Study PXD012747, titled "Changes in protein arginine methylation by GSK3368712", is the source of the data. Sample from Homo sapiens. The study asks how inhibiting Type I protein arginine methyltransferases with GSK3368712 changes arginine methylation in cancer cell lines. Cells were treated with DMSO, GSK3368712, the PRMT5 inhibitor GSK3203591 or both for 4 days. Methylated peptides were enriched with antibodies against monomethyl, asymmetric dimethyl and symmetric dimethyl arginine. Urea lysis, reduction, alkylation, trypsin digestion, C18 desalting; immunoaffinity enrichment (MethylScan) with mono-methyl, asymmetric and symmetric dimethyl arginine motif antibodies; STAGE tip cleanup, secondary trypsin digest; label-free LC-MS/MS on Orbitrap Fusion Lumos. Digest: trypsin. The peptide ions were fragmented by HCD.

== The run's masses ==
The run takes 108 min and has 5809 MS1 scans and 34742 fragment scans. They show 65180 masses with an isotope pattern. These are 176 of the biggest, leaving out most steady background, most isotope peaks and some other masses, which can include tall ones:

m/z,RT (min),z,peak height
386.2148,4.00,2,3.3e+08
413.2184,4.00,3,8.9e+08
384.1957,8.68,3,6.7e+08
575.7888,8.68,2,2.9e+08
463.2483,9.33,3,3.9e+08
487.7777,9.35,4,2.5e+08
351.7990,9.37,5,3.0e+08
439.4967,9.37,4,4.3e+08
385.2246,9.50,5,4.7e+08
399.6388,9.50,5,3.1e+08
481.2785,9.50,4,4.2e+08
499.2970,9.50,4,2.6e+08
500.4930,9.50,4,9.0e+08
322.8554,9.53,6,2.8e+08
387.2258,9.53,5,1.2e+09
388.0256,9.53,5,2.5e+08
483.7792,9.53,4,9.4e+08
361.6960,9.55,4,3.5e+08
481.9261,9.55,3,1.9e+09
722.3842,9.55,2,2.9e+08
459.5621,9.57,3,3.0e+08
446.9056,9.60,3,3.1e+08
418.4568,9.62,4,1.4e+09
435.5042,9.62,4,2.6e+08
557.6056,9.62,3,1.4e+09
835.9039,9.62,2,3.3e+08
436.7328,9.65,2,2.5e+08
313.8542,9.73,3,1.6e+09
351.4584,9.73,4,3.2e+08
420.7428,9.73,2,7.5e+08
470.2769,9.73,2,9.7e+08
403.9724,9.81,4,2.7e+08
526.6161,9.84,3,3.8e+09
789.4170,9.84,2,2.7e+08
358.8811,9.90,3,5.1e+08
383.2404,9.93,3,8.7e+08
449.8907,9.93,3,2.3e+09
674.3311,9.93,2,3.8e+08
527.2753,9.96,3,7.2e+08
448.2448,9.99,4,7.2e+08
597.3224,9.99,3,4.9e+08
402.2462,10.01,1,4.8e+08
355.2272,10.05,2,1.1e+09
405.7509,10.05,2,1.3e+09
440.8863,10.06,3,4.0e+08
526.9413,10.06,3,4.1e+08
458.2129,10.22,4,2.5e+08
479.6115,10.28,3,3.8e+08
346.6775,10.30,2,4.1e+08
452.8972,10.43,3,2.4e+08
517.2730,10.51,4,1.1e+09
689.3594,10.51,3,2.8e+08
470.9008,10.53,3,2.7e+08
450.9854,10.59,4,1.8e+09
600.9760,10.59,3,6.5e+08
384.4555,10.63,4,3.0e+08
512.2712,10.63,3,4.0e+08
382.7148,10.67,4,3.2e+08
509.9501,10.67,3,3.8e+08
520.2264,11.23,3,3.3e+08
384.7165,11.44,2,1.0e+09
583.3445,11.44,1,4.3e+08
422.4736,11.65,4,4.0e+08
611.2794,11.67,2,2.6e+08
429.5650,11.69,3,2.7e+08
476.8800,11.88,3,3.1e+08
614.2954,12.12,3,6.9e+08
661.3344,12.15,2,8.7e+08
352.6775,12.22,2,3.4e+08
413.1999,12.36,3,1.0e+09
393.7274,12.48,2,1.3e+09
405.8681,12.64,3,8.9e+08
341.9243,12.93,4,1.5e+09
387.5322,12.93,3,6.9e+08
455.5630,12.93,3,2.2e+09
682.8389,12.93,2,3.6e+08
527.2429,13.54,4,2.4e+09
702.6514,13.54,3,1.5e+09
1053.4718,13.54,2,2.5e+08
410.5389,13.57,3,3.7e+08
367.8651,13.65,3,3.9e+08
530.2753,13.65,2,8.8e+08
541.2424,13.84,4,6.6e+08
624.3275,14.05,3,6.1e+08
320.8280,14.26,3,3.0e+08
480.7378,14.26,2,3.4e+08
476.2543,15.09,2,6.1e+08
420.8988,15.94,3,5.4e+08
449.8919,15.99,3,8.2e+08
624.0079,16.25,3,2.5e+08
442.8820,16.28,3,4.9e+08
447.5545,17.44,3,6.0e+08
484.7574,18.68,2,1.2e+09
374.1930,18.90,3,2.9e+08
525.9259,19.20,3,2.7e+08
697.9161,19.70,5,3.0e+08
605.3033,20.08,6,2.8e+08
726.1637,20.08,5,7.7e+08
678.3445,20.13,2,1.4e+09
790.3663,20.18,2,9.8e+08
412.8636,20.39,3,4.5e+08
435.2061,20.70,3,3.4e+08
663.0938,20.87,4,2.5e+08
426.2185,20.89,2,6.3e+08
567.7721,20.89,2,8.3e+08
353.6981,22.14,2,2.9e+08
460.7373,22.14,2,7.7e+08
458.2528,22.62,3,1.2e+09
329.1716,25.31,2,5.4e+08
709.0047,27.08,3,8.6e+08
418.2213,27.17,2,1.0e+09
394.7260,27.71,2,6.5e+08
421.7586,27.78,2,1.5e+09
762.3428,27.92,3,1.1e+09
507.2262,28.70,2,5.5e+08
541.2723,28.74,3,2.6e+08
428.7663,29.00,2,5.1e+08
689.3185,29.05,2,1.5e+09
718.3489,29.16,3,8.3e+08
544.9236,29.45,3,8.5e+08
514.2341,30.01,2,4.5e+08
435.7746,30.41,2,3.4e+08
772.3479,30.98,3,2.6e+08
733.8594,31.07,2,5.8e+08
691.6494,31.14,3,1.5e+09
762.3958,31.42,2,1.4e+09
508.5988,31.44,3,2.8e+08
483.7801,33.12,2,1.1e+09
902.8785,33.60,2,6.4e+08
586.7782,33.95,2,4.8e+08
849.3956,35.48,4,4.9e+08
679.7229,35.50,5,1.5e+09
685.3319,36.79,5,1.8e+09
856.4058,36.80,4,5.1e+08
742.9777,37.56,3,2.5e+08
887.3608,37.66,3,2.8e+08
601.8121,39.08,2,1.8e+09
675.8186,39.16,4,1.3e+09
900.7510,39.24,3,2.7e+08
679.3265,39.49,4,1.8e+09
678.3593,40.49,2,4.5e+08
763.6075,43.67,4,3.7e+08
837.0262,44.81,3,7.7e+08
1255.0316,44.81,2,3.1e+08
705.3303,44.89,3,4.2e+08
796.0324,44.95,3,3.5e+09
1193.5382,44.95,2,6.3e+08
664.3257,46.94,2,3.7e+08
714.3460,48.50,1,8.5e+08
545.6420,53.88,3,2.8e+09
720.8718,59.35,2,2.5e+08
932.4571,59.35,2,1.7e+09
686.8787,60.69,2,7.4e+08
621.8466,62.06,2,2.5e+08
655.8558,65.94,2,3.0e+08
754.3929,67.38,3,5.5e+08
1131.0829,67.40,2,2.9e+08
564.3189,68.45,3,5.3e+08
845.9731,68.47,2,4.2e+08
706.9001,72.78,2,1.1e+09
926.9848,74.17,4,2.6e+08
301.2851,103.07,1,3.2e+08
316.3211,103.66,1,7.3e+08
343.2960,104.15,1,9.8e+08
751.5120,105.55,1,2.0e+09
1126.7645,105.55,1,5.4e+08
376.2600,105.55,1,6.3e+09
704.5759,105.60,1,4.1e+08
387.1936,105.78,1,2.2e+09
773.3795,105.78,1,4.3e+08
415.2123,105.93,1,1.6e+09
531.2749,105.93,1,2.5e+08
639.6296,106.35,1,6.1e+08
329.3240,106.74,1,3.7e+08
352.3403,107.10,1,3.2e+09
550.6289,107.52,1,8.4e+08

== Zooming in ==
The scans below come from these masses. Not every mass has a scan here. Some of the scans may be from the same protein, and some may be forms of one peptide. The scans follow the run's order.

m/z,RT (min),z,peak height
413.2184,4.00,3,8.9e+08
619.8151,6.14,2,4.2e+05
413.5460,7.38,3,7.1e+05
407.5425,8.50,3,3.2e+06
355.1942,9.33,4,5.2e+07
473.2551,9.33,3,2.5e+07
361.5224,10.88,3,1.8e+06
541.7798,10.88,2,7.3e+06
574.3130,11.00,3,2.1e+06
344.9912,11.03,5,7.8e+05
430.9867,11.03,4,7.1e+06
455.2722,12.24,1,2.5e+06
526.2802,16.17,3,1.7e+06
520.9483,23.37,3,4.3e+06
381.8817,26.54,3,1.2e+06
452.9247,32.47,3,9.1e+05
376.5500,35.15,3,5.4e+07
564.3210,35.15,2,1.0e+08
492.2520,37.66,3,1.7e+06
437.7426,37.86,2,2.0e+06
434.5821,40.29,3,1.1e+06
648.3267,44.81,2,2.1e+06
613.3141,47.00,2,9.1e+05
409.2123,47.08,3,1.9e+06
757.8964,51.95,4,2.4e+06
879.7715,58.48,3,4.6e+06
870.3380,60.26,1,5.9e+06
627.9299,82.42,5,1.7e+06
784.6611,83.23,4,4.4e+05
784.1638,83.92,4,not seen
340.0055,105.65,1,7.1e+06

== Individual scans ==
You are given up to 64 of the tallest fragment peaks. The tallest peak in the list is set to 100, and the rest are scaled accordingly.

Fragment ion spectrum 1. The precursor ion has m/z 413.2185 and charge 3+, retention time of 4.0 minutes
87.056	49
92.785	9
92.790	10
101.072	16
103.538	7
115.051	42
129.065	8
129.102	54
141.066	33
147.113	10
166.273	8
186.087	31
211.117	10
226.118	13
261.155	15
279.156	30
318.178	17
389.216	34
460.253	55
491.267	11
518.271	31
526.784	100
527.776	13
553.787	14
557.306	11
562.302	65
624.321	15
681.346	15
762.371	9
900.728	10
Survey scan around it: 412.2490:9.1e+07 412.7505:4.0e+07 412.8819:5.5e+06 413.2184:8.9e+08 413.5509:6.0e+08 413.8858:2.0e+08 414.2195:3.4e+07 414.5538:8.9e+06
Candidates, best first:
* GGAARPNGPAAGNK [99%]
Peak labels:
87.056	49	a2
92.785	9	?
92.790	10	?
101.072	16	internal GA-CO
103.538	7	?
115.051	42	b2
129.065	8	internal GA
129.102	54	y1-H2O
141.066	33	?
147.113	10	y1
166.273	8	?
186.087	31	b3
211.117	10	?
226.118	13	internal GPA
261.155	15	y2
279.156	30	y6 2+
318.178	17	y3
389.216	34	y4
460.253	55	y5
491.267	11	y10 2+
518.271	31	y11-NH3 2+
526.784	100	y11 2+
527.776	13	?
553.787	14	y12-NH3 2+
557.306	11	y6
562.302	65	y12 2+
624.321	15	b7
681.346	15	b8
762.371	9	?
900.728	10	?

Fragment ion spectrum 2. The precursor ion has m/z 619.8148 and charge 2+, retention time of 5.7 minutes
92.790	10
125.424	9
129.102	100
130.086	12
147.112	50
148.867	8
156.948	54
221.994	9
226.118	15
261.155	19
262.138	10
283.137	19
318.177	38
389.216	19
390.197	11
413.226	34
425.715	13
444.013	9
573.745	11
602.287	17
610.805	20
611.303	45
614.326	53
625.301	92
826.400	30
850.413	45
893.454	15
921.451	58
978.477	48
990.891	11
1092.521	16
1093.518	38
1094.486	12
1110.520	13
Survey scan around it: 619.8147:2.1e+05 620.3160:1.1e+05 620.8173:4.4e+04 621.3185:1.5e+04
Compared with scan 1, this peptide measures about 0.98 Da heavier. Shared peaks include that scan's y1, y2, y3 and y4. Moved by the same mass: scan 1's b7 to 625.30.
Candidates, best first:
* GGAARPN[Deamidated]GPAAGNK [99%]
Peak labels:
92.790	10	?
125.424	9	?
129.102	100	y1-H2O
130.086	12	y1-NH3
147.112	50	y1
148.867	8	?
156.948	54	?
221.994	9	?
226.118	15	internal GPA
261.155	19	y2
262.138	10	?
283.137	19	?
318.177	38	y3
389.216	19	y4
390.197	11	b9 2+
413.226	34	b5
425.715	13	b10 2+
444.013	9	?
573.745	11	?
602.287	17	?
610.805	20	p-H2O 2+
611.303	45	p-NH3 2+
614.326	53	y7
625.301	92	b7
826.400	30	y9
850.413	45	b10
893.454	15	a11
921.451	58	b11
978.477	48	b12
990.891	11	?
1092.521	16	b13
1093.518	38	?
1094.486	12	?
1110.520	13	?

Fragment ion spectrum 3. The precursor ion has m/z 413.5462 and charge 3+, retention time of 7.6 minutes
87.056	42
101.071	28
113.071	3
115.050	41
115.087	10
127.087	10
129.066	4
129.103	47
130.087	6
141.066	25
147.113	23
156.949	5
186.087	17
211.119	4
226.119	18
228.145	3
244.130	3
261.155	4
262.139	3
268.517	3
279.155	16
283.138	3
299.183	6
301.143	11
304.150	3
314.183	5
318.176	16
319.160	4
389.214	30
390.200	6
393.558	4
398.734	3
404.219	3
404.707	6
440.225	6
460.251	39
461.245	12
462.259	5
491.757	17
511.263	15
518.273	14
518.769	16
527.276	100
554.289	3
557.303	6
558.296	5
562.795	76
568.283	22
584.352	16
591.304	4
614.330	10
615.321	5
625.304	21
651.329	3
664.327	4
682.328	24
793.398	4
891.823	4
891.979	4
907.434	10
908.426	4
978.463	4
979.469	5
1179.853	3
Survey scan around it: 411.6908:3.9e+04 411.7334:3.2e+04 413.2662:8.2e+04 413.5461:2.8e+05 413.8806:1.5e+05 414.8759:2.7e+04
The same neutral mass as scan 2, at another charge, but 2 min later. The peaks in common include that scan's b7, y1, y2, y3, y4 and y7.
Candidates, best first:
* GGAARPN[Deamidated]GPAAGNK [90%]
Peak labels:
87.056	42	a2
101.071	28	internal GA-CO
113.071	3	?
115.050	41	b2
115.087	10	?
127.087	10	?
129.066	4	internal GA
129.103	47	y1-H2O
130.087	6	y1-NH3
141.066	25	?
147.113	23	y1
156.949	5	?
186.087	17	b3
211.119	4	?
226.119	18	internal GPA
228.145	3	internal AR
244.130	3	y2-NH3
261.155	4	y2
262.139	3	?
268.517	3	?
279.155	16	y6 2+
283.138	3	?
299.183	6	internal AAR
301.143	11	?
304.150	3	b7-H2O 2+
314.183	5	?
318.176	16	y3
319.160	4	?
389.214	30	y4
390.200	6	?
393.558	4	?
398.734	3	?
404.219	3	?
404.707	6	?
440.225	6	internal ARPN[Deamidated]
460.251	39	y5
461.245	12	?
462.259	5	?
491.757	17	y10 2+
511.263	15	?
518.273	14	?
518.769	16	?
527.276	100	y11 2+
554.289	3	?
557.303	6	y6
558.296	5	?
562.795	76	y12 2+
568.283	22	?
584.352	16	?
591.304	4	y13 2+
614.330	10	y7
615.321	5	?
625.304	21	b7
651.329	3	?
664.327	4	?
682.328	24	b8
793.398	4	?
891.823	4	?
891.979	4	?
907.434	10	?
908.426	4	?
978.463	4	?
979.469	5	?
1179.853	3	?

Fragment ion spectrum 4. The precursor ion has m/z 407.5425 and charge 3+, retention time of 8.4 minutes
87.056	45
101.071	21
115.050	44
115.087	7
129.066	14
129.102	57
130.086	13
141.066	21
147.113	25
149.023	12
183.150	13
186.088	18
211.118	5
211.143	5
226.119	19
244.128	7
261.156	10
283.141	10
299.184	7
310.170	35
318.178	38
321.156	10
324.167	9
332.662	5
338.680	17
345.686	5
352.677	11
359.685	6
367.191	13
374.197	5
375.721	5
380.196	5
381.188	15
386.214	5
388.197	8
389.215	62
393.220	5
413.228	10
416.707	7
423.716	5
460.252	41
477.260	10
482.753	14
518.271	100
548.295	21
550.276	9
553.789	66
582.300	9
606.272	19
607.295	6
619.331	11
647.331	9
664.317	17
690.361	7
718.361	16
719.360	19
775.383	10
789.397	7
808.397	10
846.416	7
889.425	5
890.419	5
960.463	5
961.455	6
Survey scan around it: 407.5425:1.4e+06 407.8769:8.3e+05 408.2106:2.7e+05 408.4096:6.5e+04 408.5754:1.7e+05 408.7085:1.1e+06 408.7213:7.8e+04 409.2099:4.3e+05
Relative to scan 1, the neutral mass is about 17.03 Da lighter. Shared peaks include scan 1's b2, b3, y1, y2, y3, y4 and y5. Shifted by that mass, divided by the ion's charge: scan 1's b7 to 607.30, b8 to 664.32, y10 2+ to 482.75, y11 2+ to 518.27, y12 2+ to 553.79.
Candidates, best first:
* GGAARPN[Ammonia-loss]GPAAGNK [70%]
* other [30%]
Peak labels:
87.056	45	a2
101.071	21	internal GA-CO
115.050	44	b2
115.087	7	?
129.066	14	internal GA
129.102	57	y1-H2O
130.086	13	y1-NH3
141.066	21	?
147.113	25	y1
149.023	12	?
183.150	13	?
186.088	18	b3
211.118	5	?
211.143	5	?
226.119	19	internal GPA
244.128	7	y2-NH3
261.156	10	y2
283.141	10	?
299.184	7	internal AAR
310.170	35	?
318.178	38	y3
321.156	10	?
324.167	9	?
332.662	5	b8 2+
338.680	17	?
345.686	5	?
352.677	11	?
359.685	6	?
367.191	13	?
374.197	5	?
375.721	5	?
380.196	5	?
381.188	15	b9 2+
386.214	5	?
388.197	8	?
389.215	62	y4
393.220	5	?
413.228	10	b5
416.707	7	b10 2+
423.716	5	?
460.252	41	y5
477.260	10	?
482.753	14	y10 2+
518.271	100	y11 2+
548.295	21	?
550.276	9	?
553.789	66	y12 2+
582.300	9	y13 2+
606.272	19	?
607.295	6	b7
619.331	11	?
647.331	9	?
664.317	17	b8
690.361	7	?
718.361	16	?
719.360	19	?
775.383	10	?
789.397	7	?
808.397	10	y9
846.416	7	?
889.425	5	?
890.419	5	?
960.463	5	b12
961.455	6	?

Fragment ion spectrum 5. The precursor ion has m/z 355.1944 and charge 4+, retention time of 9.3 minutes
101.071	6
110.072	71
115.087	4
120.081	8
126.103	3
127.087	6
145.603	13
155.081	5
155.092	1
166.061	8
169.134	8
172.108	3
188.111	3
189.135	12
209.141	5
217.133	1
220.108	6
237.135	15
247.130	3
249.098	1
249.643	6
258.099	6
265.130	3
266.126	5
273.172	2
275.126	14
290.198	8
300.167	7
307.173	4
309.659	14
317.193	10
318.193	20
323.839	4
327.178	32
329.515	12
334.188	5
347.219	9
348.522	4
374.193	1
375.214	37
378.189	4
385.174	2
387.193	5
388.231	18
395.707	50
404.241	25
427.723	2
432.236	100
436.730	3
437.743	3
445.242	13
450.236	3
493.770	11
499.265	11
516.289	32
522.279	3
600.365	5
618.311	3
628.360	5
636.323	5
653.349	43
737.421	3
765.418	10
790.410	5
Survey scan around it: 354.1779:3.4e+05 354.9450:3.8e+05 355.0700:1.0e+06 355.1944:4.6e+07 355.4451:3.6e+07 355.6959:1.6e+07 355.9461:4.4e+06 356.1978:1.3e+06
Candidates, best first:
* R[Methyl]FGGPVHHQAQR[Methyl] [90%]
Peak labels:
101.071	6	Imm-Q
110.072	71	Imm-H
115.087	4	?
120.081	8	Imm-F
126.103	3	?
127.087	6	internal GP-CO
145.603	13	?
155.081	5	internal GP
155.092	1	?
166.061	8	?
169.134	8	?
172.108	3	y1-NH3
188.111	3	b3 2+
189.135	12	y1
209.141	5	internal VH-CO
217.133	1	?
220.108	6	?
237.135	15	internal VH
247.130	3	internal HH-CO
249.098	1	?
249.643	6	?
258.099	6	?
265.130	3	?
266.126	5	internal HQ
273.172	2	?
275.126	14	internal HH
290.198	8	a2
300.167	7	y2-NH3
307.173	4	?
309.659	14	?
317.193	10	y2
318.193	20	b2
323.839	4	?
327.178	32	y5 2+
329.515	12	y8 3+
334.188	5	internal PVH
347.219	9	a3
348.522	4	y9 3+
374.193	1	internal VHH
375.214	37	b3
378.189	4	?
385.174	2	?
387.193	5	y6-NH3 2+
388.231	18	y3
395.707	50	y6 2+
404.241	25	a4
427.723	2	?
432.236	100	b4
436.730	3	y7-NH3 2+
437.743	3	?
445.242	13	y7 2+
450.236	3	?
493.770	11	y8 2+
499.265	11	y4-NH3
516.289	32	y4
522.279	3	y9 2+
600.365	5	a6
618.311	3	?
628.360	5	b6
636.323	5	y5-NH3
653.349	43	y5
737.421	3	a7
765.418	10	b7
790.410	5	y6

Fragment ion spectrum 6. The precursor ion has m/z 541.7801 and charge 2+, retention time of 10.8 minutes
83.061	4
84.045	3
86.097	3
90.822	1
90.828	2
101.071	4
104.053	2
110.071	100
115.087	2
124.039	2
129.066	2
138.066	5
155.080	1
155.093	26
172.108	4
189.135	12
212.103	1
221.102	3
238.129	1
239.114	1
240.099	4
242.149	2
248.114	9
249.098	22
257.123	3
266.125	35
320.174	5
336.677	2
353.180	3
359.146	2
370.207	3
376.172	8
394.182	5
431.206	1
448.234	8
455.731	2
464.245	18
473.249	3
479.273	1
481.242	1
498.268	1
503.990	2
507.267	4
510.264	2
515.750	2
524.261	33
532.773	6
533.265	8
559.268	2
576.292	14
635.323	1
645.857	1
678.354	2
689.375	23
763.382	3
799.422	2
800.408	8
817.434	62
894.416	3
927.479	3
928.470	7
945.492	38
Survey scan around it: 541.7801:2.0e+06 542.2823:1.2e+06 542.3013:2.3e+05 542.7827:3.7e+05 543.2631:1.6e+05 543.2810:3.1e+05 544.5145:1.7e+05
Candidates, best first:
* HQQLQQMR[Methyl] [99%]
Peak labels:
83.061	4	?
84.045	3	Imm-Q-NH3
86.097	3	Imm-L/I
90.822	1	?
90.828	2	?
101.071	4	Imm-Q
104.053	2	Imm-M
110.071	100	Imm-H
115.087	2	?
124.039	2	?
129.066	2	?
138.066	5	?
155.080	1	?
155.093	26	?
172.108	4	y1-NH3
189.135	12	y1
212.103	1	?
221.102	3	?
238.129	1	a2
239.114	1	?
240.099	4	?
242.149	2	internal QL
248.114	9	b2-H2O
249.098	22	b2-NH3
257.123	3	internal QQ
266.125	35	b2
320.174	5	y2
336.677	2	y5-NH3 2+
353.180	3	?
359.146	2	?
370.207	3	internal QQL
376.172	8	b3-H2O
394.182	5	b3
431.206	1	y3-NH3
448.234	8	y3
455.731	2	?
464.245	18	?
473.249	3	y7 2+
479.273	1	a4
481.242	1	?
498.268	1	internal QQLQ
503.990	2	?
507.267	4	b4
510.264	2	?
515.750	2	?
524.261	33	?
532.773	6	p-H2O 2+
533.265	8	p-NH3 2+
559.268	2	y4-NH3
576.292	14	y4
635.323	1	b5
645.857	1	?
678.354	2	?
689.375	23	y5
763.382	3	b6
799.422	2	?
800.408	8	y6-NH3
817.434	62	y6
894.416	3	b7
927.479	3	?
928.470	7	y7-NH3
945.492	38	y7

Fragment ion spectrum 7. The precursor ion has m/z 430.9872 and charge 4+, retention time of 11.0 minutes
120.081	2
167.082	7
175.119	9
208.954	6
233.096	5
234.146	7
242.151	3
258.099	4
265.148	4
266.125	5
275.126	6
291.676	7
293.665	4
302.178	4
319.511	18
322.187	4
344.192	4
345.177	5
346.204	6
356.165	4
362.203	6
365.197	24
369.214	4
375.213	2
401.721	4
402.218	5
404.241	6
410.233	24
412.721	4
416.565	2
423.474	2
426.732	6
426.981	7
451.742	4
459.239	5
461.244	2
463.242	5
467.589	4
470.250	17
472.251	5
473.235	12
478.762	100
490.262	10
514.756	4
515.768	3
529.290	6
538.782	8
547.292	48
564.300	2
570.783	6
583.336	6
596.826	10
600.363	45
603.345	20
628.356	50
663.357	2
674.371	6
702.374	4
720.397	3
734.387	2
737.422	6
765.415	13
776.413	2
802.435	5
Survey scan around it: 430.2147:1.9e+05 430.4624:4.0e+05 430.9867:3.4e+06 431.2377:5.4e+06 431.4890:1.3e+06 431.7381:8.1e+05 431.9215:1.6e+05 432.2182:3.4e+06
Against scan 5, this peptide measures about 303.17 Da heavier. The peaks in common include that scan's b3, b6 and b7. Moved by the same mass, divided by the ion's charge: that scan's y5 2+ to 478.76 (y7 2+ here), y6 2+ to 547.29 (y8 2+ here), y7 2+ to 596.83 (y9 2+ here).
Candidates, best first:
* R[Methyl]FGGPVHHQAQR[Methyl]FR [85%]
* other [15%]
Peak labels:
120.081	2	Imm-F
167.082	7	?
175.119	9	y1
208.954	6	?
233.096	5	?
234.146	7	?
242.151	3	?
258.099	4	?
265.148	4	b5 2+
266.125	5	internal HQ
275.126	6	internal HH
291.676	7	?
293.665	4	?
302.178	4	?
319.511	18	y7 3+
322.187	4	y2
344.192	4	?
345.177	5	?
346.204	6	y5 2+
356.165	4	?
362.203	6	?
365.197	24	y8 3+
369.214	4	?
375.213	2	b3
401.721	4	y6-NH3 2+
402.218	5	?
404.241	6	?
410.233	24	y6 2+
412.721	4	?
416.565	2	?
423.474	2	?
426.732	6	p-NH3 4+
426.981	7	p-NH3 4+ iso1
451.742	4	b8 2+
459.239	5	?
461.244	2	?
463.242	5	?
467.589	4	?
470.250	17	y7-NH3 2+
472.251	5	?
473.235	12	?
478.762	100	y7 2+
490.262	10	?
514.756	4	?
515.768	3	b9 2+
529.290	6	b5
538.782	8	y8-NH3 2+
547.292	48	y8 2+
564.300	2	?
570.783	6	?
583.336	6	?
596.826	10	y9 2+
600.363	45	a6
603.345	20	?
628.356	50	b6
663.357	2	?
674.371	6	y5-NH3
702.374	4	y12 2+
720.397	3	?
734.387	2	?
737.422	6	a7
765.415	13	b7
776.413	2	?
802.435	5	y6-NH3

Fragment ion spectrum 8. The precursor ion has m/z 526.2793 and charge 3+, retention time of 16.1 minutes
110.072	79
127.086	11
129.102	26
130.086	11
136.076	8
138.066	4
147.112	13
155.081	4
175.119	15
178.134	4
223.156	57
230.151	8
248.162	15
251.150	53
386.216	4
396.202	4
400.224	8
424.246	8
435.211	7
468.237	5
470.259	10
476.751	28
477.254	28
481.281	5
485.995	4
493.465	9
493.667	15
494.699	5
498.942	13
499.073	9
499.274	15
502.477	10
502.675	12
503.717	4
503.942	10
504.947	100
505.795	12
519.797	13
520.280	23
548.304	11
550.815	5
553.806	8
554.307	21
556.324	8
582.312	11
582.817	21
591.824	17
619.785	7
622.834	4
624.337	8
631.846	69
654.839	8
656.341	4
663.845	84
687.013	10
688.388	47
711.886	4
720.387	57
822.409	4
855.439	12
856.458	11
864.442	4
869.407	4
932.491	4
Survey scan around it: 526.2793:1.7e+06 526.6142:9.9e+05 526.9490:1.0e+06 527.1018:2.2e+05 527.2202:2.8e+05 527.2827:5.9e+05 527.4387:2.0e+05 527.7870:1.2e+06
Candidates, best first:
* HLYLR[Methyl]GGAGVGSM[Oxidation]TK [99%]
Peak labels:
110.072	79	Imm-H
127.086	11	?
129.102	26	y1-H2O
130.086	11	y1-NH3
136.076	8	Imm-Y
138.066	4	?
147.112	13	y1
155.081	4	?
175.119	15	?
178.134	4	?
223.156	57	a2
230.151	8	y2-H2O
248.162	15	y2
251.150	53	b2
386.216	4	a3
396.202	4	b3-H2O
400.224	8	?
424.246	8	?
435.211	7	?
468.237	5	?
470.259	10	b9 2+
476.751	28	?
477.254	28	?
481.281	5	?
485.995	4	?
493.465	9	?
493.667	15	?
494.699	5	?
498.942	13	?
499.073	9	?
499.274	15	?
502.477	10	?
502.675	12	?
503.717	4	?
503.942	10	?
504.947	100	p-CH4SO 3+
505.795	12	?
519.797	13	b10 2+
520.280	23	p-H2O 3+
548.304	11	b11 2+
550.815	5	?
553.806	8	?
554.307	21	?
556.324	8	?
582.312	11	y12 2+
582.817	21	b12-H2O 2+
591.824	17	b12 2+
619.785	7	?
622.834	4	?
624.337	8	?
631.846	69	y13-CH4SO 2+
654.839	8	y13-H2O 2+
656.341	4	b13-H2O 2+
663.845	84	y13 2+
687.013	10	?
688.388	47	y14-CH4SO 2+
711.886	4	?
720.387	57	y14 2+
822.409	4	?
855.439	12	?
856.458	11	?
864.442	4	?
869.407	4	?
932.491	4	?

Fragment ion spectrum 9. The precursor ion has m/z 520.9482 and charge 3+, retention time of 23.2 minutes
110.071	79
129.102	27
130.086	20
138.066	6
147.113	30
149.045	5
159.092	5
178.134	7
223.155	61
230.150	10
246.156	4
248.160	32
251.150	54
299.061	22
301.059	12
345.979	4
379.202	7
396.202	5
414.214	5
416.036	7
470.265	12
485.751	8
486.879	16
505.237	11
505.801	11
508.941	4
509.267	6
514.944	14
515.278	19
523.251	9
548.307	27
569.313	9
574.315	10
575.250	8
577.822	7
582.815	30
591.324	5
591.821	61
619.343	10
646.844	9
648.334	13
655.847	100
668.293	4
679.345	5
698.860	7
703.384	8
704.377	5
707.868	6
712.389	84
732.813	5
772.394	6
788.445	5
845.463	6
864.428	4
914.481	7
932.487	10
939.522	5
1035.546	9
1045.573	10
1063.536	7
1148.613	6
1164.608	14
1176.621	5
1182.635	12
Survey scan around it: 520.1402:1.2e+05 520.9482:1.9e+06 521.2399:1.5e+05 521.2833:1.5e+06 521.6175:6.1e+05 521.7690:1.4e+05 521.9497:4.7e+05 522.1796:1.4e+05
Against scan 8, this peptide measures about 15.99 Da lighter. Shared peaks include that scan's b2, b9 2+, b11 2+, b12 2+, y1 and y2. Shifted by that mass, divided by the ion's charge: that scan's y12 2+ to 574.32, y13 2+ to 655.85, y14 2+ to 712.39.
Candidates, best first:
* HLYLR[Methyl]GGAGVGSMTK [99%]
Peak labels:
110.071	79	Imm-H
129.102	27	y1-H2O
130.086	20	y1-NH3
138.066	6	?
147.113	30	y1
149.045	5	?
159.092	5	?
178.134	7	?
223.155	61	a2
230.150	10	y2-H2O
246.156	4	?
248.160	32	y2
251.150	54	b2
299.061	22	?
301.059	12	?
345.979	4	?
379.202	7	y3
396.202	5	b3-H2O
414.214	5	b3
416.036	7	?
470.265	12	b9 2+
485.751	8	?
486.879	16	?
505.237	11	?
505.801	11	?
508.941	4	?
509.267	6	?
514.944	14	p-H2O 3+
515.278	19	p-NH3 3+
523.251	9	y5
548.307	27	b11 2+
569.313	9	?
574.315	10	y12 2+
575.250	8	?
577.822	7	?
582.815	30	b12-H2O 2+
591.324	5	?
591.821	61	b12 2+
619.343	10	?
646.844	9	y13-H2O 2+
648.334	13	b13-H2O 2+
655.847	100	y13 2+
668.293	4	?
679.345	5	y7
698.860	7	b14-H2O 2+
703.384	8	y14-H2O 2+
704.377	5	?
707.868	6	b14 2+
712.389	84	y14 2+
732.813	5	?
772.394	6	?
788.445	5	?
845.463	6	?
864.428	4	y10
914.481	7	?
932.487	10	?
939.522	5	b9
1035.546	9	?
1045.573	10	?
1063.536	7	?
1148.613	6	?
1164.608	14	?
1176.621	5	?
1182.635	12	b12

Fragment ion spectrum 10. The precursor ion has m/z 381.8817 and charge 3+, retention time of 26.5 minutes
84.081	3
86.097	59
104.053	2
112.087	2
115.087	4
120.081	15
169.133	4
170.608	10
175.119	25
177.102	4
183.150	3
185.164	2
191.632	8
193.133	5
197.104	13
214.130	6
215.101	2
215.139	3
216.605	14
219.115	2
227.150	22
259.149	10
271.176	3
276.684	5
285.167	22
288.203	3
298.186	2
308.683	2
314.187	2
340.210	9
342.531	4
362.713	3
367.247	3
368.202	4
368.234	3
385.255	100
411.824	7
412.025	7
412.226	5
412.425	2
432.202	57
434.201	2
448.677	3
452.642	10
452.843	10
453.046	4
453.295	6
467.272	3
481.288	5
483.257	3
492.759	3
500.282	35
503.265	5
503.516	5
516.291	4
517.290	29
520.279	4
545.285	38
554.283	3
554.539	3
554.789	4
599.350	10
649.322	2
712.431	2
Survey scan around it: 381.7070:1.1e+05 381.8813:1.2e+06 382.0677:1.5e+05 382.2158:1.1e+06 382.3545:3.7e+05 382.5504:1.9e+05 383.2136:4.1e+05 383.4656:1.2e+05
Candidates, best first:
* R[Methyl]GGM[Oxidation]IVDPLR [99%]
Peak labels:
84.081	3	?
86.097	59	Imm-L/I
104.053	2	Imm-M
112.087	2	Imm-R-NH3
115.087	4	?
120.081	15	?
169.133	4	?
170.608	10	?
175.119	25	y1
177.102	4	?
183.150	3	?
185.164	2	?
191.632	8	?
193.133	5	y3 2+
197.104	13	?
214.130	6	?
215.101	2	internal VD
215.139	3	?
216.605	14	b4 2+
219.115	2	?
227.150	22	?
259.149	10	?
271.176	3	y2-NH3
276.684	5	?
285.167	22	b3
288.203	3	y2
298.186	2	?
308.683	2	?
314.187	2	?
340.210	9	?
342.531	4	?
362.713	3	?
367.247	3	y3-H2O
368.202	4	b4-CH4SO
368.234	3	?
385.255	100	y3
411.824	7	?
412.025	7	?
412.226	5	?
412.425	2	?
432.202	57	b4
434.201	2	?
448.677	3	?
452.642	10	?
452.843	10	?
453.046	4	?
453.295	6	?
467.272	3	?
481.288	5	b5-CH4SO
483.257	3	y4-NH3
492.759	3	?
500.282	35	y4
503.265	5	?
503.516	5	?
516.291	4	?
517.290	29	a5
520.279	4	?
545.285	38	b5
554.283	3	?
554.539	3	?
554.789	4	?
599.350	10	y5
649.322	2	?
712.431	2	y6

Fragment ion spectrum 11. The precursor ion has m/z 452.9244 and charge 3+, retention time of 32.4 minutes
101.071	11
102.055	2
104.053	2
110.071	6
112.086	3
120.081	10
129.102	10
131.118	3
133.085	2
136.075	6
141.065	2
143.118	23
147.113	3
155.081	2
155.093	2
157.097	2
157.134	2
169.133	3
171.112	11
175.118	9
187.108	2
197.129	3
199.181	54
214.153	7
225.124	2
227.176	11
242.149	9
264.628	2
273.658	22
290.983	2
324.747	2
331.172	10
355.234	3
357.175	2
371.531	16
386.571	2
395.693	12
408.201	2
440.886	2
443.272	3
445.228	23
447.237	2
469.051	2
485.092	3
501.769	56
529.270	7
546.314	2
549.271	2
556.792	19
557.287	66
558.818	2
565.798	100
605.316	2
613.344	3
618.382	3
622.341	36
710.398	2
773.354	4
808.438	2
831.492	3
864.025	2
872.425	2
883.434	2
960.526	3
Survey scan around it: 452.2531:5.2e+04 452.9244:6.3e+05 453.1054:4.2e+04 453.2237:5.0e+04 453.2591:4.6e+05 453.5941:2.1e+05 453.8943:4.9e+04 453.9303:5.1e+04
Candidates, best first:
* LLQLVEDR[Methyl]GSGR [99%]
Peak labels:
101.071	11	Imm-Q
102.055	2	Imm-E
104.053	2	?
110.071	6	?
112.086	3	Imm-R-NH3
120.081	10	?
129.102	10	?
131.118	3	?
133.085	2	?
136.075	6	?
141.065	2	?
143.118	23	?
147.113	3	?
155.081	2	?
155.093	2	?
157.097	2	?
157.134	2	?
169.133	3	?
171.112	11	?
175.118	9	y1
187.108	2	?
197.129	3	?
199.181	54	a2
214.153	7	internal LQ-CO
225.124	2	?
227.176	11	b2
242.149	9	internal LQ
264.628	2	?
273.658	22	y5 2+
290.983	2	?
324.747	2	?
331.172	10	y6 2+
355.234	3	b3
357.175	2	?
371.531	16	?
386.571	2	?
395.693	12	y7 2+
408.201	2	?
440.886	2	?
443.272	3	?
445.228	23	y8 2+
447.237	2	?
469.051	2	?
485.092	3	?
501.769	56	y9 2+
529.270	7	?
546.314	2	y5
549.271	2	?
556.792	19	y10-H2O 2+
557.287	66	y10-NH3 2+
558.818	2	?
565.798	100	y10 2+
605.316	2	?
613.344	3	?
618.382	3	?
622.341	36	y11 2+
710.398	2	?
773.354	4	y7-NH3
808.438	2	?
831.492	3	?
864.025	2	?
872.425	2	y8-NH3
883.434	2	?
960.526	3	?

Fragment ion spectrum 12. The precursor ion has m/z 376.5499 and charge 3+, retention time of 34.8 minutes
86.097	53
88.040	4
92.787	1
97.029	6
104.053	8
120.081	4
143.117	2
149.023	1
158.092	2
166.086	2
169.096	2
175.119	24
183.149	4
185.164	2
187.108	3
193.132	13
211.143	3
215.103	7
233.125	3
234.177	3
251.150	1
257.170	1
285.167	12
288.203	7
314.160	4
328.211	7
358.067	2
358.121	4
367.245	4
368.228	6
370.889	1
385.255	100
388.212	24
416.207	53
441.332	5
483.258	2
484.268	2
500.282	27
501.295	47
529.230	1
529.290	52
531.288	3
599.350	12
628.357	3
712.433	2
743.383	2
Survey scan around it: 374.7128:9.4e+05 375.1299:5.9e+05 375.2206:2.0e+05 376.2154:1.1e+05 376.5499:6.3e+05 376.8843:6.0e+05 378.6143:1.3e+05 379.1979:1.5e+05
Relative to scan 10, the neutral mass is about 16.00 Da lighter. Shared peaks include that scan's b3, y1, y2, y3, y3 2+, y4, y5 and y6. Moved by the same mass: scan 10's b4 to 416.21, b5 to 529.29.
Candidates, best first:
* R[Methyl]GGMIVDPLR [99%]
Peak labels:
86.097	53	Imm-L/I
88.040	4	Imm-D
92.787	1	?
97.029	6	?
104.053	8	Imm-M
120.081	4	?
143.117	2	?
149.023	1	?
158.092	2	y1-NH3
166.086	2	?
169.096	2	?
175.119	24	y1
183.149	4	internal PL-CO
185.164	2	?
187.108	3	internal VD-CO
193.132	13	y3 2+
211.143	3	internal PL
215.103	7	internal VD
233.125	3	?
234.177	3	?
251.150	1	?
257.170	1	a3
285.167	12	b3
288.203	7	y2
314.160	4	?
328.211	7	?
358.067	2	?
358.121	4	?
367.245	4	y3-H2O
368.228	6	y3-NH3
370.889	1	?
385.255	100	y3
388.212	24	a4
416.207	53	b4
441.332	5	?
483.258	2	y4-NH3
484.268	2	?
500.282	27	y4
501.295	47	a5
529.230	1	?
529.290	52	b5
531.288	3	?
599.350	12	y5
628.357	3	b6
712.433	2	y6
743.383	2	b7

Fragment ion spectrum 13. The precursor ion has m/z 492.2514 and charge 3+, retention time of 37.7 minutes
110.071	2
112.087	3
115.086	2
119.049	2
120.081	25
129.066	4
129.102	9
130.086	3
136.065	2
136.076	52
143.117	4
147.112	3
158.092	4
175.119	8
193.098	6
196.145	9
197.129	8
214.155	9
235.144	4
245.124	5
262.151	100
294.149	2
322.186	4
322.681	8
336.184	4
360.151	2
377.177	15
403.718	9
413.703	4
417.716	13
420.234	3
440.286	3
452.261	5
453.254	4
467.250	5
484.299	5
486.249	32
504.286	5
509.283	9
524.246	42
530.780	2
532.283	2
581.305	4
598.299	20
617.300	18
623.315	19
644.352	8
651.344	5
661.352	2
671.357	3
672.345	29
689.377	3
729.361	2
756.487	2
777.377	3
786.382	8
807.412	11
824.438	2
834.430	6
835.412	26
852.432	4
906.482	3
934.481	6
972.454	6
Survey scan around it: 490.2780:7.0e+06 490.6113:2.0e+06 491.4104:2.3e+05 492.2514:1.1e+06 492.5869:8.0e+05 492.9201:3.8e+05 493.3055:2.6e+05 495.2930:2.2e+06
Candidates, best first:
* QIGR[Methyl]GYYVFDSR [99%]
Peak labels:
110.071	2	?
112.087	3	Imm-R-NH3
115.086	2	?
119.049	2	?
120.081	25	Imm-F
129.066	4	?
129.102	9	?
130.086	3	?
136.065	2	?
136.076	52	Imm-Y
143.117	4	?
147.112	3	?
158.092	4	y1-NH3
175.119	8	y1
193.098	6	?
196.145	9	?
197.129	8	?
214.155	9	a2
235.144	4	b4 2+
245.124	5	y2-NH3
262.151	100	y2
294.149	2	?
322.186	4	?
322.681	8	?
336.184	4	b6-H2O 2+
360.151	2	y3-NH3
377.177	15	y3
403.718	9	?
413.703	4	?
417.716	13	b7-H2O 2+
420.234	3	?
440.286	3	?
452.261	5	b4-NH3
453.254	4	?
467.250	5	b8-H2O 2+
484.299	5	?
486.249	32	p-H2O 3+
504.286	5	?
509.283	9	b5-NH3
524.246	42	y4
530.780	2	?
532.283	2	?
581.305	4	?
598.299	20	b10-H2O 2+
617.300	18	y10 2+
623.315	19	y5
644.352	8	?
651.344	5	?
661.352	2	?
671.357	3	b6-H2O
672.345	29	b6-NH3
689.377	3	b6
729.361	2	?
756.487	2	?
777.377	3	?
786.382	8	y6
807.412	11	?
824.438	2	a7
834.430	6	b7-H2O
835.412	26	b7-NH3
852.432	4	b7
906.482	3	?
934.481	6	b8-NH3
972.454	6	?

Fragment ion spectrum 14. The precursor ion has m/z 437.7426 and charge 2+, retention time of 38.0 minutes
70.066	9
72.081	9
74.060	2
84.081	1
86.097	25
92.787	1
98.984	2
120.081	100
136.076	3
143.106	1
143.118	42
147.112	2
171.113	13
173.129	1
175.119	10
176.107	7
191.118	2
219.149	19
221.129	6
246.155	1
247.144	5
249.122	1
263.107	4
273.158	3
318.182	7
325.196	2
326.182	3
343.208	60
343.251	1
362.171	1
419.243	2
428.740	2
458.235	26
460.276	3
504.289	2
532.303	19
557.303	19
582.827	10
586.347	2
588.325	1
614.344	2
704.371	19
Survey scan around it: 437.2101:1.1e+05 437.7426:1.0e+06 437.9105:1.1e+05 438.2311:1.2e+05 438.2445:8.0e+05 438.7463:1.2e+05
Candidates, best first:
* GLFVDPAR [99%]
Peak labels:
70.066	9	Imm-P
72.081	9	Imm-V
74.060	2	?
84.081	1	?
86.097	25	Imm-L/I
92.787	1	?
98.984	2	?
120.081	100	Imm-F
136.076	3	?
143.106	1	?
143.118	42	a2
147.112	2	?
171.113	13	b2
173.129	1	?
175.119	10	y1
176.107	7	?
191.118	2	?
219.149	19	internal FV-CO
221.129	6	?
246.155	1	y2
247.144	5	internal FV
249.122	1	?
263.107	4	?
273.158	3	?
318.182	7	b3
325.196	2	y3-H2O
326.182	3	y3-NH3
343.208	60	y3
343.251	1	?
362.171	1	internal FVD
419.243	2	?
428.740	2	p-H2O 2+
458.235	26	y4
460.276	3	?
504.289	2	?
532.303	19	?
557.303	19	y5
582.827	10	?
586.347	2	?
588.325	1	?
614.344	2	?
704.371	19	y6

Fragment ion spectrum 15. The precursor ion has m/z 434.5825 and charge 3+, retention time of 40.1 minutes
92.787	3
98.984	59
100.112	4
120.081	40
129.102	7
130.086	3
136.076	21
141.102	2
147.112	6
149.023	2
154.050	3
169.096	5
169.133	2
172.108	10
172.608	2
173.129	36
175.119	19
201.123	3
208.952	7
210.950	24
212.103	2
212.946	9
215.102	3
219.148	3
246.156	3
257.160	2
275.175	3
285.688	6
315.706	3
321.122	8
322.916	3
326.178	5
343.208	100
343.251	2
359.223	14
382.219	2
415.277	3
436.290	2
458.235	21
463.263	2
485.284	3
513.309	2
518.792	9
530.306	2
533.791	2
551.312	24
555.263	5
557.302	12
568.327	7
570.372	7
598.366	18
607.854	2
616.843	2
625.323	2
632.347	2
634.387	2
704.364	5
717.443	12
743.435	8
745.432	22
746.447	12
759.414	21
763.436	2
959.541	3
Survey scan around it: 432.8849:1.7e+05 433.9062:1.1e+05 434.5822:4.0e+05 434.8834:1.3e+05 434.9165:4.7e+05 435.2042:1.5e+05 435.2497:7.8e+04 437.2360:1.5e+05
Against scan 14, this peptide measures about 427.26 Da heavier. The peaks in common include that scan's y1, y2, y3, y4, y5 and y6. Shifted by that mass: scan 14's b2 to 598.37 (b6 here), b3 to 745.43 (b7 here).
Candidates, best first:
* SLGR[Methyl]GLFVDPAR [99%]
Peak labels:
92.787	3	?
98.984	59	?
100.112	4	?
120.081	40	Imm-F
129.102	7	?
130.086	3	?
136.076	21	?
141.102	2	internal PA-CO
147.112	6	?
149.023	2	?
154.050	3	?
169.096	5	internal PA
169.133	2	?
172.108	10	y3 2+
172.608	2	y3 2+ iso1
173.129	36	a2
175.119	19	y1
201.123	3	b2
208.952	7	?
210.950	24	?
212.103	2	?
212.946	9	?
215.102	3	internal VD
219.148	3	?
246.156	3	y2
257.160	2	?
275.175	3	?
285.688	6	?
315.706	3	?
321.122	8	?
322.916	3	?
326.178	5	y3-NH3
343.208	100	y3
343.251	2	?
359.223	14	?
382.219	2	?
415.277	3	?
436.290	2	?
458.235	21	y4
463.263	2	?
485.284	3	b5
513.309	2	?
518.792	9	?
530.306	2	?
533.791	2	?
551.312	24	y10 2+
555.263	5	?
557.302	12	y5
568.327	7	?
570.372	7	a6
598.366	18	b6
607.854	2	y11 2+
616.843	2	?
625.323	2	?
632.347	2	?
634.387	2	?
704.364	5	y6
717.443	12	a7
743.435	8	?
745.432	22	b7
746.447	12	?
759.414	21	?
763.436	2	?
959.541	3	?

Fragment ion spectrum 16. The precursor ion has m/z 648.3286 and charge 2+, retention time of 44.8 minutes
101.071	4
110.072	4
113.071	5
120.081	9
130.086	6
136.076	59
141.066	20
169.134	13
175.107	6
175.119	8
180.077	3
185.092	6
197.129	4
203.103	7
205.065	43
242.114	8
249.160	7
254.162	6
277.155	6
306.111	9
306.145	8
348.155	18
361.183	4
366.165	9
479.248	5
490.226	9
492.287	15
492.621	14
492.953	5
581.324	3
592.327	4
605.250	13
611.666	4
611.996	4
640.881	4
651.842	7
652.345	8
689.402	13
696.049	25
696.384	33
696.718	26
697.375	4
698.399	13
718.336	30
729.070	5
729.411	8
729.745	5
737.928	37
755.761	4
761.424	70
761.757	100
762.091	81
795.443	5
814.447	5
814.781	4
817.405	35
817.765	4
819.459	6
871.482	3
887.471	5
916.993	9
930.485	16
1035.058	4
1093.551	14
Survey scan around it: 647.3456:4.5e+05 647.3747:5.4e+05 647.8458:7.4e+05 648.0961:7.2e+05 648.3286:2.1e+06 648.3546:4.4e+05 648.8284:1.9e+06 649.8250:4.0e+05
Candidates, best first:
* TTYLVLDEADR [99%]
Peak labels:
101.071	4	?
110.072	4	?
113.071	5	?
120.081	9	?
130.086	6	?
136.076	59	Imm-Y
141.066	20	?
169.134	13	?
175.107	6	a2
175.119	8	y1
180.077	3	?
185.092	6	b2-H2O
197.129	4	?
203.103	7	b2
205.065	43	?
242.114	8	?
249.160	7	?
254.162	6	?
277.155	6	?
306.111	9	?
306.145	8	?
348.155	18	b3-H2O
361.183	4	y3
366.165	9	b3
479.248	5	b4
490.226	9	y4
492.287	15	?
492.621	14	?
492.953	5	?
581.324	3	?
592.327	4	?
605.250	13	y5
611.666	4	?
611.996	4	?
640.881	4	?
651.842	7	?
652.345	8	?
689.402	13	?
696.049	25	?
696.384	33	?
696.718	26	?
697.375	4	?
698.399	13	?
718.336	30	y6
729.070	5	?
729.411	8	?
729.745	5	?
737.928	37	?
755.761	4	?
761.424	70	?
761.757	100	?
762.091	81	?
795.443	5	?
814.447	5	?
814.781	4	?
817.405	35	y7
817.765	4	?
819.459	6	?
871.482	3	?
887.471	5	?
916.993	9	?
930.485	16	y8
1035.058	4	?
1093.551	14	y9

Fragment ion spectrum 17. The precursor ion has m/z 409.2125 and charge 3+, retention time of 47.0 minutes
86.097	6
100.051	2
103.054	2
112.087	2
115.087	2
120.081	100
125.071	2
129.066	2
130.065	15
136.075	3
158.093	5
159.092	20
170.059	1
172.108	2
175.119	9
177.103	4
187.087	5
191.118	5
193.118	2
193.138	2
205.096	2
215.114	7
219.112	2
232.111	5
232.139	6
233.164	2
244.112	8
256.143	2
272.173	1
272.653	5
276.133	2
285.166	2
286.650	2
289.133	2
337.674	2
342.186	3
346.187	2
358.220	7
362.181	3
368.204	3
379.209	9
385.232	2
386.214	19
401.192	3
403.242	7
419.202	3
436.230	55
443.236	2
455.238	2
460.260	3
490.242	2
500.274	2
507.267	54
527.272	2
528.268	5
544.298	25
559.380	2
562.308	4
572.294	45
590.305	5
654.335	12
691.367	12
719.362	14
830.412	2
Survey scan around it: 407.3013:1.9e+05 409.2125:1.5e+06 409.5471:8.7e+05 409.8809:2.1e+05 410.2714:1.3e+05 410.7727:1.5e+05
Candidates, best first:
* R[Methyl]GGTWFAGFGR [99%]
Peak labels:
86.097	6	?
100.051	2	?
103.054	2	?
112.087	2	Imm-R-NH3
115.087	2	?
120.081	100	Imm-F
125.071	2	?
129.066	2	internal AG
130.065	15	?
136.075	3	?
158.093	5	y1-NH3
159.092	20	Imm-W
170.059	1	?
172.108	2	?
175.119	9	y1
177.103	4	internal GF-CO
187.087	5	?
191.118	5	internal FA-CO
193.118	2	?
193.138	2	?
205.096	2	internal GF
215.114	7	y2-NH3
219.112	2	internal FA
232.111	5	?
232.139	6	y2
233.164	2	?
244.112	8	?
256.143	2	?
272.173	1	?
272.653	5	?
276.133	2	internal FAG
285.166	2	b3
286.650	2	b5 2+
289.133	2	?
337.674	2	?
342.186	3	?
346.187	2	?
358.220	7	a4
362.181	3	y3-NH3
368.204	3	b4-H2O
379.209	9	y3
385.232	2	?
386.214	19	b4
401.192	3	?
403.242	7	?
419.202	3	y4-NH3
436.230	55	y4
443.236	2	?
455.238	2	?
460.260	3	?
490.242	2	y5-NH3
500.274	2	?
507.267	54	y5
527.272	2	?
528.268	5	?
544.298	25	a5
559.380	2	?
562.308	4	?
572.294	45	b5
590.305	5	?
654.335	12	y6
691.367	12	a6
719.362	14	b6
830.412	2	?

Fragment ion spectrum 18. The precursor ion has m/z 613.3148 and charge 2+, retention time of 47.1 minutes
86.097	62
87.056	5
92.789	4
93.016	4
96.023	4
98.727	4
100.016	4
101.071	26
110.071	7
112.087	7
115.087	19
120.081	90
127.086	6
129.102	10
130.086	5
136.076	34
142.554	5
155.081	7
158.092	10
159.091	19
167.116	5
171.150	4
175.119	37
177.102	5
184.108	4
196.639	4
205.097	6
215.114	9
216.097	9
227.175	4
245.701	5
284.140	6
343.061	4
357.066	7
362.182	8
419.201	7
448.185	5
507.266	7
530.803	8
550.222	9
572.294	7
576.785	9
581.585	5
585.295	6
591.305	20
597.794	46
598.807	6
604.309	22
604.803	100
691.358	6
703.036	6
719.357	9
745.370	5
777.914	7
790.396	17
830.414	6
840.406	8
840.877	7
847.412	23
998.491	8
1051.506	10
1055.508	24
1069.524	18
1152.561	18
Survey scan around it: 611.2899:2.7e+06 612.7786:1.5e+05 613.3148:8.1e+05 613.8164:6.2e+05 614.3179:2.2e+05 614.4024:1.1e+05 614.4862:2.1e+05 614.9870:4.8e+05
Same neutral mass as scan 17, at another charge and at about the same time. Shared peaks include that scan's b5, b6, y1 and y5.
Candidates, best first:
* R[Methyl]GGTWFAGFGR [99%]
Peak labels:
86.097	62	?
87.056	5	?
92.789	4	?
93.016	4	?
96.023	4	?
98.727	4	?
100.016	4	?
101.071	26	?
110.071	7	?
112.087	7	Imm-R-NH3
115.087	19	?
120.081	90	Imm-F
127.086	6	?
129.102	10	?
130.086	5	?
136.076	34	?
142.554	5	?
155.081	7	?
158.092	10	y1-NH3
159.091	19	Imm-W
167.116	5	?
171.150	4	?
175.119	37	y1
177.102	5	internal GF-CO
184.108	4	?
196.639	4	?
205.097	6	internal GF
215.114	9	y2-NH3
216.097	9	internal GGT
227.175	4	?
245.701	5	?
284.140	6	?
343.061	4	?
357.066	7	?
362.182	8	y3-NH3
419.201	7	y4-NH3
448.185	5	?
507.266	7	y5
530.803	8	?
550.222	9	?
572.294	7	b5
576.785	9	?
581.585	5	?
585.295	6	?
591.305	20	?
597.794	46	?
598.807	6	?
604.309	22	p-H2O 2+
604.803	100	p-NH3 2+
691.358	6	?
703.036	6	?
719.357	9	b6
745.370	5	?
777.914	7	?
790.396	17	b7
830.414	6	?
840.406	8	y7
840.877	7	?
847.412	23	b8
998.491	8	y9
1051.506	10	b10
1055.508	24	y10
1069.524	18	?
1152.561	18	?

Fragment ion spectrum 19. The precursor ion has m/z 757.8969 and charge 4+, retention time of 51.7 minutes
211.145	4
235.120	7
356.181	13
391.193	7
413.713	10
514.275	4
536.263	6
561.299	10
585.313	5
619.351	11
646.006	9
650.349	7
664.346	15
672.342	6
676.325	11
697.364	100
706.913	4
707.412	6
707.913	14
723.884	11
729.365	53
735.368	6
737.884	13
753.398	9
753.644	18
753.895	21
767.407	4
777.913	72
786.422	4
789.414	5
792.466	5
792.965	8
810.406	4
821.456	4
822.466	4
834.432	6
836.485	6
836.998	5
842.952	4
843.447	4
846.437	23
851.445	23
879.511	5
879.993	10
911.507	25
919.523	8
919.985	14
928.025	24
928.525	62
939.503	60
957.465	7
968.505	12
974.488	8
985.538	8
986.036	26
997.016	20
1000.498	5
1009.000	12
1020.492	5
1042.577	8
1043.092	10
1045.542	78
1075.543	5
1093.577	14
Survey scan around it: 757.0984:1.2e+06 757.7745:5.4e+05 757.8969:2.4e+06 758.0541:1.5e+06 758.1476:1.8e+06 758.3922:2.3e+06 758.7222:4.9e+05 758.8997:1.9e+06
Candidates, best first:
* R[Methyl]GASQASGPLPGPHFPLPGR[Methyl]GEVWGPGYR [80%]
* other [20%]
Peak labels:
211.145	4	internal PL
235.120	7	internal PH
356.181	13	b8-H2O 2+
391.193	7	?
413.713	10	b9 2+
514.275	4	b5
536.263	6	internal PGPHF
561.299	10	?
585.313	5	b6
619.351	11	?
646.006	9	y17 3+
650.349	7	?
664.346	15	b14 2+
672.342	6	b7
676.325	11	?
697.364	100	y19 3+
706.913	4	?
707.412	6	?
707.913	14	?
723.884	11	?
729.365	53	b8
735.368	6	?
737.884	13	b15 2+
753.398	9	p-H2O 4+
753.644	18	p-NH3 4+
753.895	21	p-NH3 4+ iso1
767.407	4	y21 3+
777.913	72	y14 2+
786.422	4	?
789.414	5	?
792.466	5	?
792.965	8	?
810.406	4	?
821.456	4	?
822.466	4	?
834.432	6	y7
836.485	6	?
836.998	5	?
842.952	4	b17 2+
843.447	4	b17 2+ iso1
846.437	23	b25 3+
851.445	23	y15 2+
879.511	5	?
879.993	10	?
911.507	25	a10
919.523	8	?
919.985	14	b19 2+
928.025	24	?
928.525	62	?
939.503	60	b10
957.465	7	?
968.505	12	y17 2+
974.488	8	?
985.538	8	?
986.036	26	?
997.016	20	y18 2+
1000.498	5	?
1009.000	12	?
1020.492	5	y9
1042.577	8	?
1043.092	10	?
1045.542	78	y19 2+
1075.543	5	?
1093.577	14	b12

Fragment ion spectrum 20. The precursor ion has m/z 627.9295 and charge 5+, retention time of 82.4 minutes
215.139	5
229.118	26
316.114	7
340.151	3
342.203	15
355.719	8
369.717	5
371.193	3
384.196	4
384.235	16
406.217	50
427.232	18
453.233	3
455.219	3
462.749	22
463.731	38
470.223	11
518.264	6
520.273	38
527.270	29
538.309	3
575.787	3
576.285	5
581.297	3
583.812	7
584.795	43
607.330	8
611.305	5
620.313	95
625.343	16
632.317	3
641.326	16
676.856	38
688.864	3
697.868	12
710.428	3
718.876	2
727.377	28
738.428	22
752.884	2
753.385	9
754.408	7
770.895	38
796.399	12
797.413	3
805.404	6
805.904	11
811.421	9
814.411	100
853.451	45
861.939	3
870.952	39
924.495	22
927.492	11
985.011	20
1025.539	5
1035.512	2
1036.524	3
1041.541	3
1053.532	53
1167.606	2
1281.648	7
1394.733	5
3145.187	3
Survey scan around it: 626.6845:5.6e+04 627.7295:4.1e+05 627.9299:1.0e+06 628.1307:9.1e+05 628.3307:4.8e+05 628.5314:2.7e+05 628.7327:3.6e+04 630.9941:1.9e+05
Candidates, best first: unassigned

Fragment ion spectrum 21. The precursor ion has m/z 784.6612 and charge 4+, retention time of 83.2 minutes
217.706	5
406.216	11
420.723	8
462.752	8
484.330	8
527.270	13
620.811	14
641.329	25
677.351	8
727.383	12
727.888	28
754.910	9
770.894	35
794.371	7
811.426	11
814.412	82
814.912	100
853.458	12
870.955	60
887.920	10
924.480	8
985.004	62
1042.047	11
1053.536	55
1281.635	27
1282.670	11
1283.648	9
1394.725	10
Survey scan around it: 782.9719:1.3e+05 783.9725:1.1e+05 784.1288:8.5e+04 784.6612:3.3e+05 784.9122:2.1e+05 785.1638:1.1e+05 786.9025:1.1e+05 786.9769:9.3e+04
Candidates, best first:
* GGLRPGSLDAEIDLLSSTLAELNGGRGH[Oxidation]ASR [35%]
* other [65%]
Peak labels:
217.706	5	?
406.216	11	?
420.723	8	?
462.752	8	b10 2+
484.330	8	?
527.270	13	b11 2+
620.811	14	y12 2+
641.329	25	b13 2+
677.351	8	y13 2+
727.383	12	?
727.888	28	y14 2+
754.910	9	?
770.894	35	?
794.371	7	?
811.426	11	?
814.412	82	?
814.912	100	y16 2+
853.458	12	b9
870.955	60	?
887.920	10	?
924.480	8	b10
985.004	62	?
1042.047	11	y20 2+
1053.536	55	b11
1281.635	27	b13
1282.670	11	?
1283.648	9	?
1394.725	10	b14

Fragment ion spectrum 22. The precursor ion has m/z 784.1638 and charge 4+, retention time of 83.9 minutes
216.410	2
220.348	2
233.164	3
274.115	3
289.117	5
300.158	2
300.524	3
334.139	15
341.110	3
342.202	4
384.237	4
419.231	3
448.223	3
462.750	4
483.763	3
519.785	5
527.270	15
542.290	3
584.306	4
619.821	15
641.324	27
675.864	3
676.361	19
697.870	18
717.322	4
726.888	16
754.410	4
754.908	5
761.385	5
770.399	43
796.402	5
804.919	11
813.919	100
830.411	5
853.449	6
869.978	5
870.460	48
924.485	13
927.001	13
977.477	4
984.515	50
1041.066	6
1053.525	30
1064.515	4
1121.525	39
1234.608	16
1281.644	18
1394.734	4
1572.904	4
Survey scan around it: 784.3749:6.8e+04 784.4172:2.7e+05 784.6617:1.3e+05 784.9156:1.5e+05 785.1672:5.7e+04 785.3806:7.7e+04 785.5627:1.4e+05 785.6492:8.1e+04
Candidates, best first:
* GGLRPGSLDAEIDLLSSTLAELNGGR[Methyl]GHASR [75%]
* GGLRPGSLDAEIDLLSSTLAELNGGRGHASR[Methyl] [20%]
Peak labels under the best match:
216.410	2	?
220.348	2	?
233.164	3	?
274.115	3	?
289.117	5	?
300.158	2	internal LDA
300.524	3	?
334.139	15	?
341.110	3	?
342.202	4	internal IDL
384.237	4	b4
419.231	3	?
448.223	3	?
462.750	4	b10 2+
483.763	3	?
519.785	5	y10 2+
527.270	15	y5
542.290	3	?
584.306	4	y11 2+
619.821	15	y12 2+
641.324	27	b13 2+
675.864	3	?
676.361	19	y13 2+
697.870	18	b14 2+
717.322	4	?
726.888	16	y14 2+
754.410	4	y7
754.908	5	?
761.385	5	y15-H2O 2+
770.399	43	y15 2+
796.402	5	?
804.919	11	y16-H2O 2+
813.919	100	y16 2+
830.411	5	?
853.449	6	b9
869.978	5	?
870.460	48	y17 2+
924.485	13	b10
927.001	13	y18 2+
977.477	4	?
984.515	50	y19 2+
1041.066	6	y20 2+
1053.525	30	b11
1064.515	4	?
1121.525	39	?
1234.608	16	?
1281.644	18	b13
1394.734	4	b14
1572.904	4	?

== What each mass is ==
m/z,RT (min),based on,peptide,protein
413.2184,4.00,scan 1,GGAARPNGPAAGNK,RAB5C
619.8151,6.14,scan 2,GGAARPN[Deamidated]GPAAGNK,RAB5C
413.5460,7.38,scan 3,GGAARPN[Deamidated]GPAAGNK,RAB5C
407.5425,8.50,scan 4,GGAARPN[Ammonia-loss]GPAAGNK (uncertain),"RAB5C, if the peptide is right"
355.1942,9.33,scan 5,R[Methyl]FGGPVHHQAQR[Methyl],ELAVL1
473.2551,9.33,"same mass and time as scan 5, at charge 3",R[Methyl]FGGPVHHQAQR[Methyl],ELAVL1
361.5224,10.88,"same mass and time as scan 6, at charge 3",HQQLQQMR[Methyl],TRIM33
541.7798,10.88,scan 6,HQQLQQMR[Methyl],TRIM33
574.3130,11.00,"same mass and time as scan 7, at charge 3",R[Methyl]FGGPVHHQAQR[Methyl]FR,ELAVL1
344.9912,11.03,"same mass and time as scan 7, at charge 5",R[Methyl]FGGPVHHQAQR[Methyl]FR,ELAVL1
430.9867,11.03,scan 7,R[Methyl]FGGPVHHQAQR[Methyl]FR,ELAVL1
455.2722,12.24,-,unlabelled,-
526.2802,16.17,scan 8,HLYLR[Methyl]GGAGVGSM[Oxidation]TK,RPS19
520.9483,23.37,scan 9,HLYLR[Methyl]GGAGVGSMTK,RPS19
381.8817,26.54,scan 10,R[Methyl]GGM[Oxidation]IVDPLR,PSMF1
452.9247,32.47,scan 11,LLQLVEDR[Methyl]GSGR,DDX5
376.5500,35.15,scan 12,R[Methyl]GGMIVDPLR,PSMF1
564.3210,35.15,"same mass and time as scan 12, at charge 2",R[Methyl]GGMIVDPLR,PSMF1
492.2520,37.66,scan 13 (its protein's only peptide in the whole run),QIGR[Methyl]GYYVFDSR,ATXN7 (rests on one peptide)
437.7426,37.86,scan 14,GLFVDPAR,DCAF10
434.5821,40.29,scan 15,SLGR[Methyl]GLFVDPAR,DCAF10
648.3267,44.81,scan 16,TTYLVLDEADR,DDX5
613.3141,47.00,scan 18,R[Methyl]GGTWFAGFGR,NDUFV1
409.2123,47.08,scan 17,R[Methyl]GGTWFAGFGR,NDUFV1
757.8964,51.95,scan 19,R[Methyl]GASQASGPLPGPHFPLPGR[Methyl]GEVWGPGYR (uncertain),"TRIP6, if the peptide is right"
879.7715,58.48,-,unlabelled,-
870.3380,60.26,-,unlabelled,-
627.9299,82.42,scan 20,unlabelled,-
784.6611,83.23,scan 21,GGLRPGSLDAEIDLLSSTLAELNGGRGH[Oxidation]ASR (only a guess),"TRIP6, if the peptide is right"
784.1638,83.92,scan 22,GGLRPGSLDAEIDLLSSTLAELNGGR[Methyl]GHASR (site uncertain),TRIP6
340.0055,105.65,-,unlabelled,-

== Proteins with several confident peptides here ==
- Scans 5 and 7: 2 peptides of ELAV-like protein 1 (ELAVL1, Q15717). These scans cover residues 206-219 of its 326 residues.
- Scans 11 and 16: 2 peptides of Probable ATP-dependent RNA helicase DDX5 (DDX5, P17844). These scans cover residues 242-252 and 471-482 of its 614 residues.
- Scans 14 and 15: 2 peptides of DDB1- and CUL4-associated factor 10 (DCAF10, Q5QP82). These scans cover residues 131-142 of its 559 residues.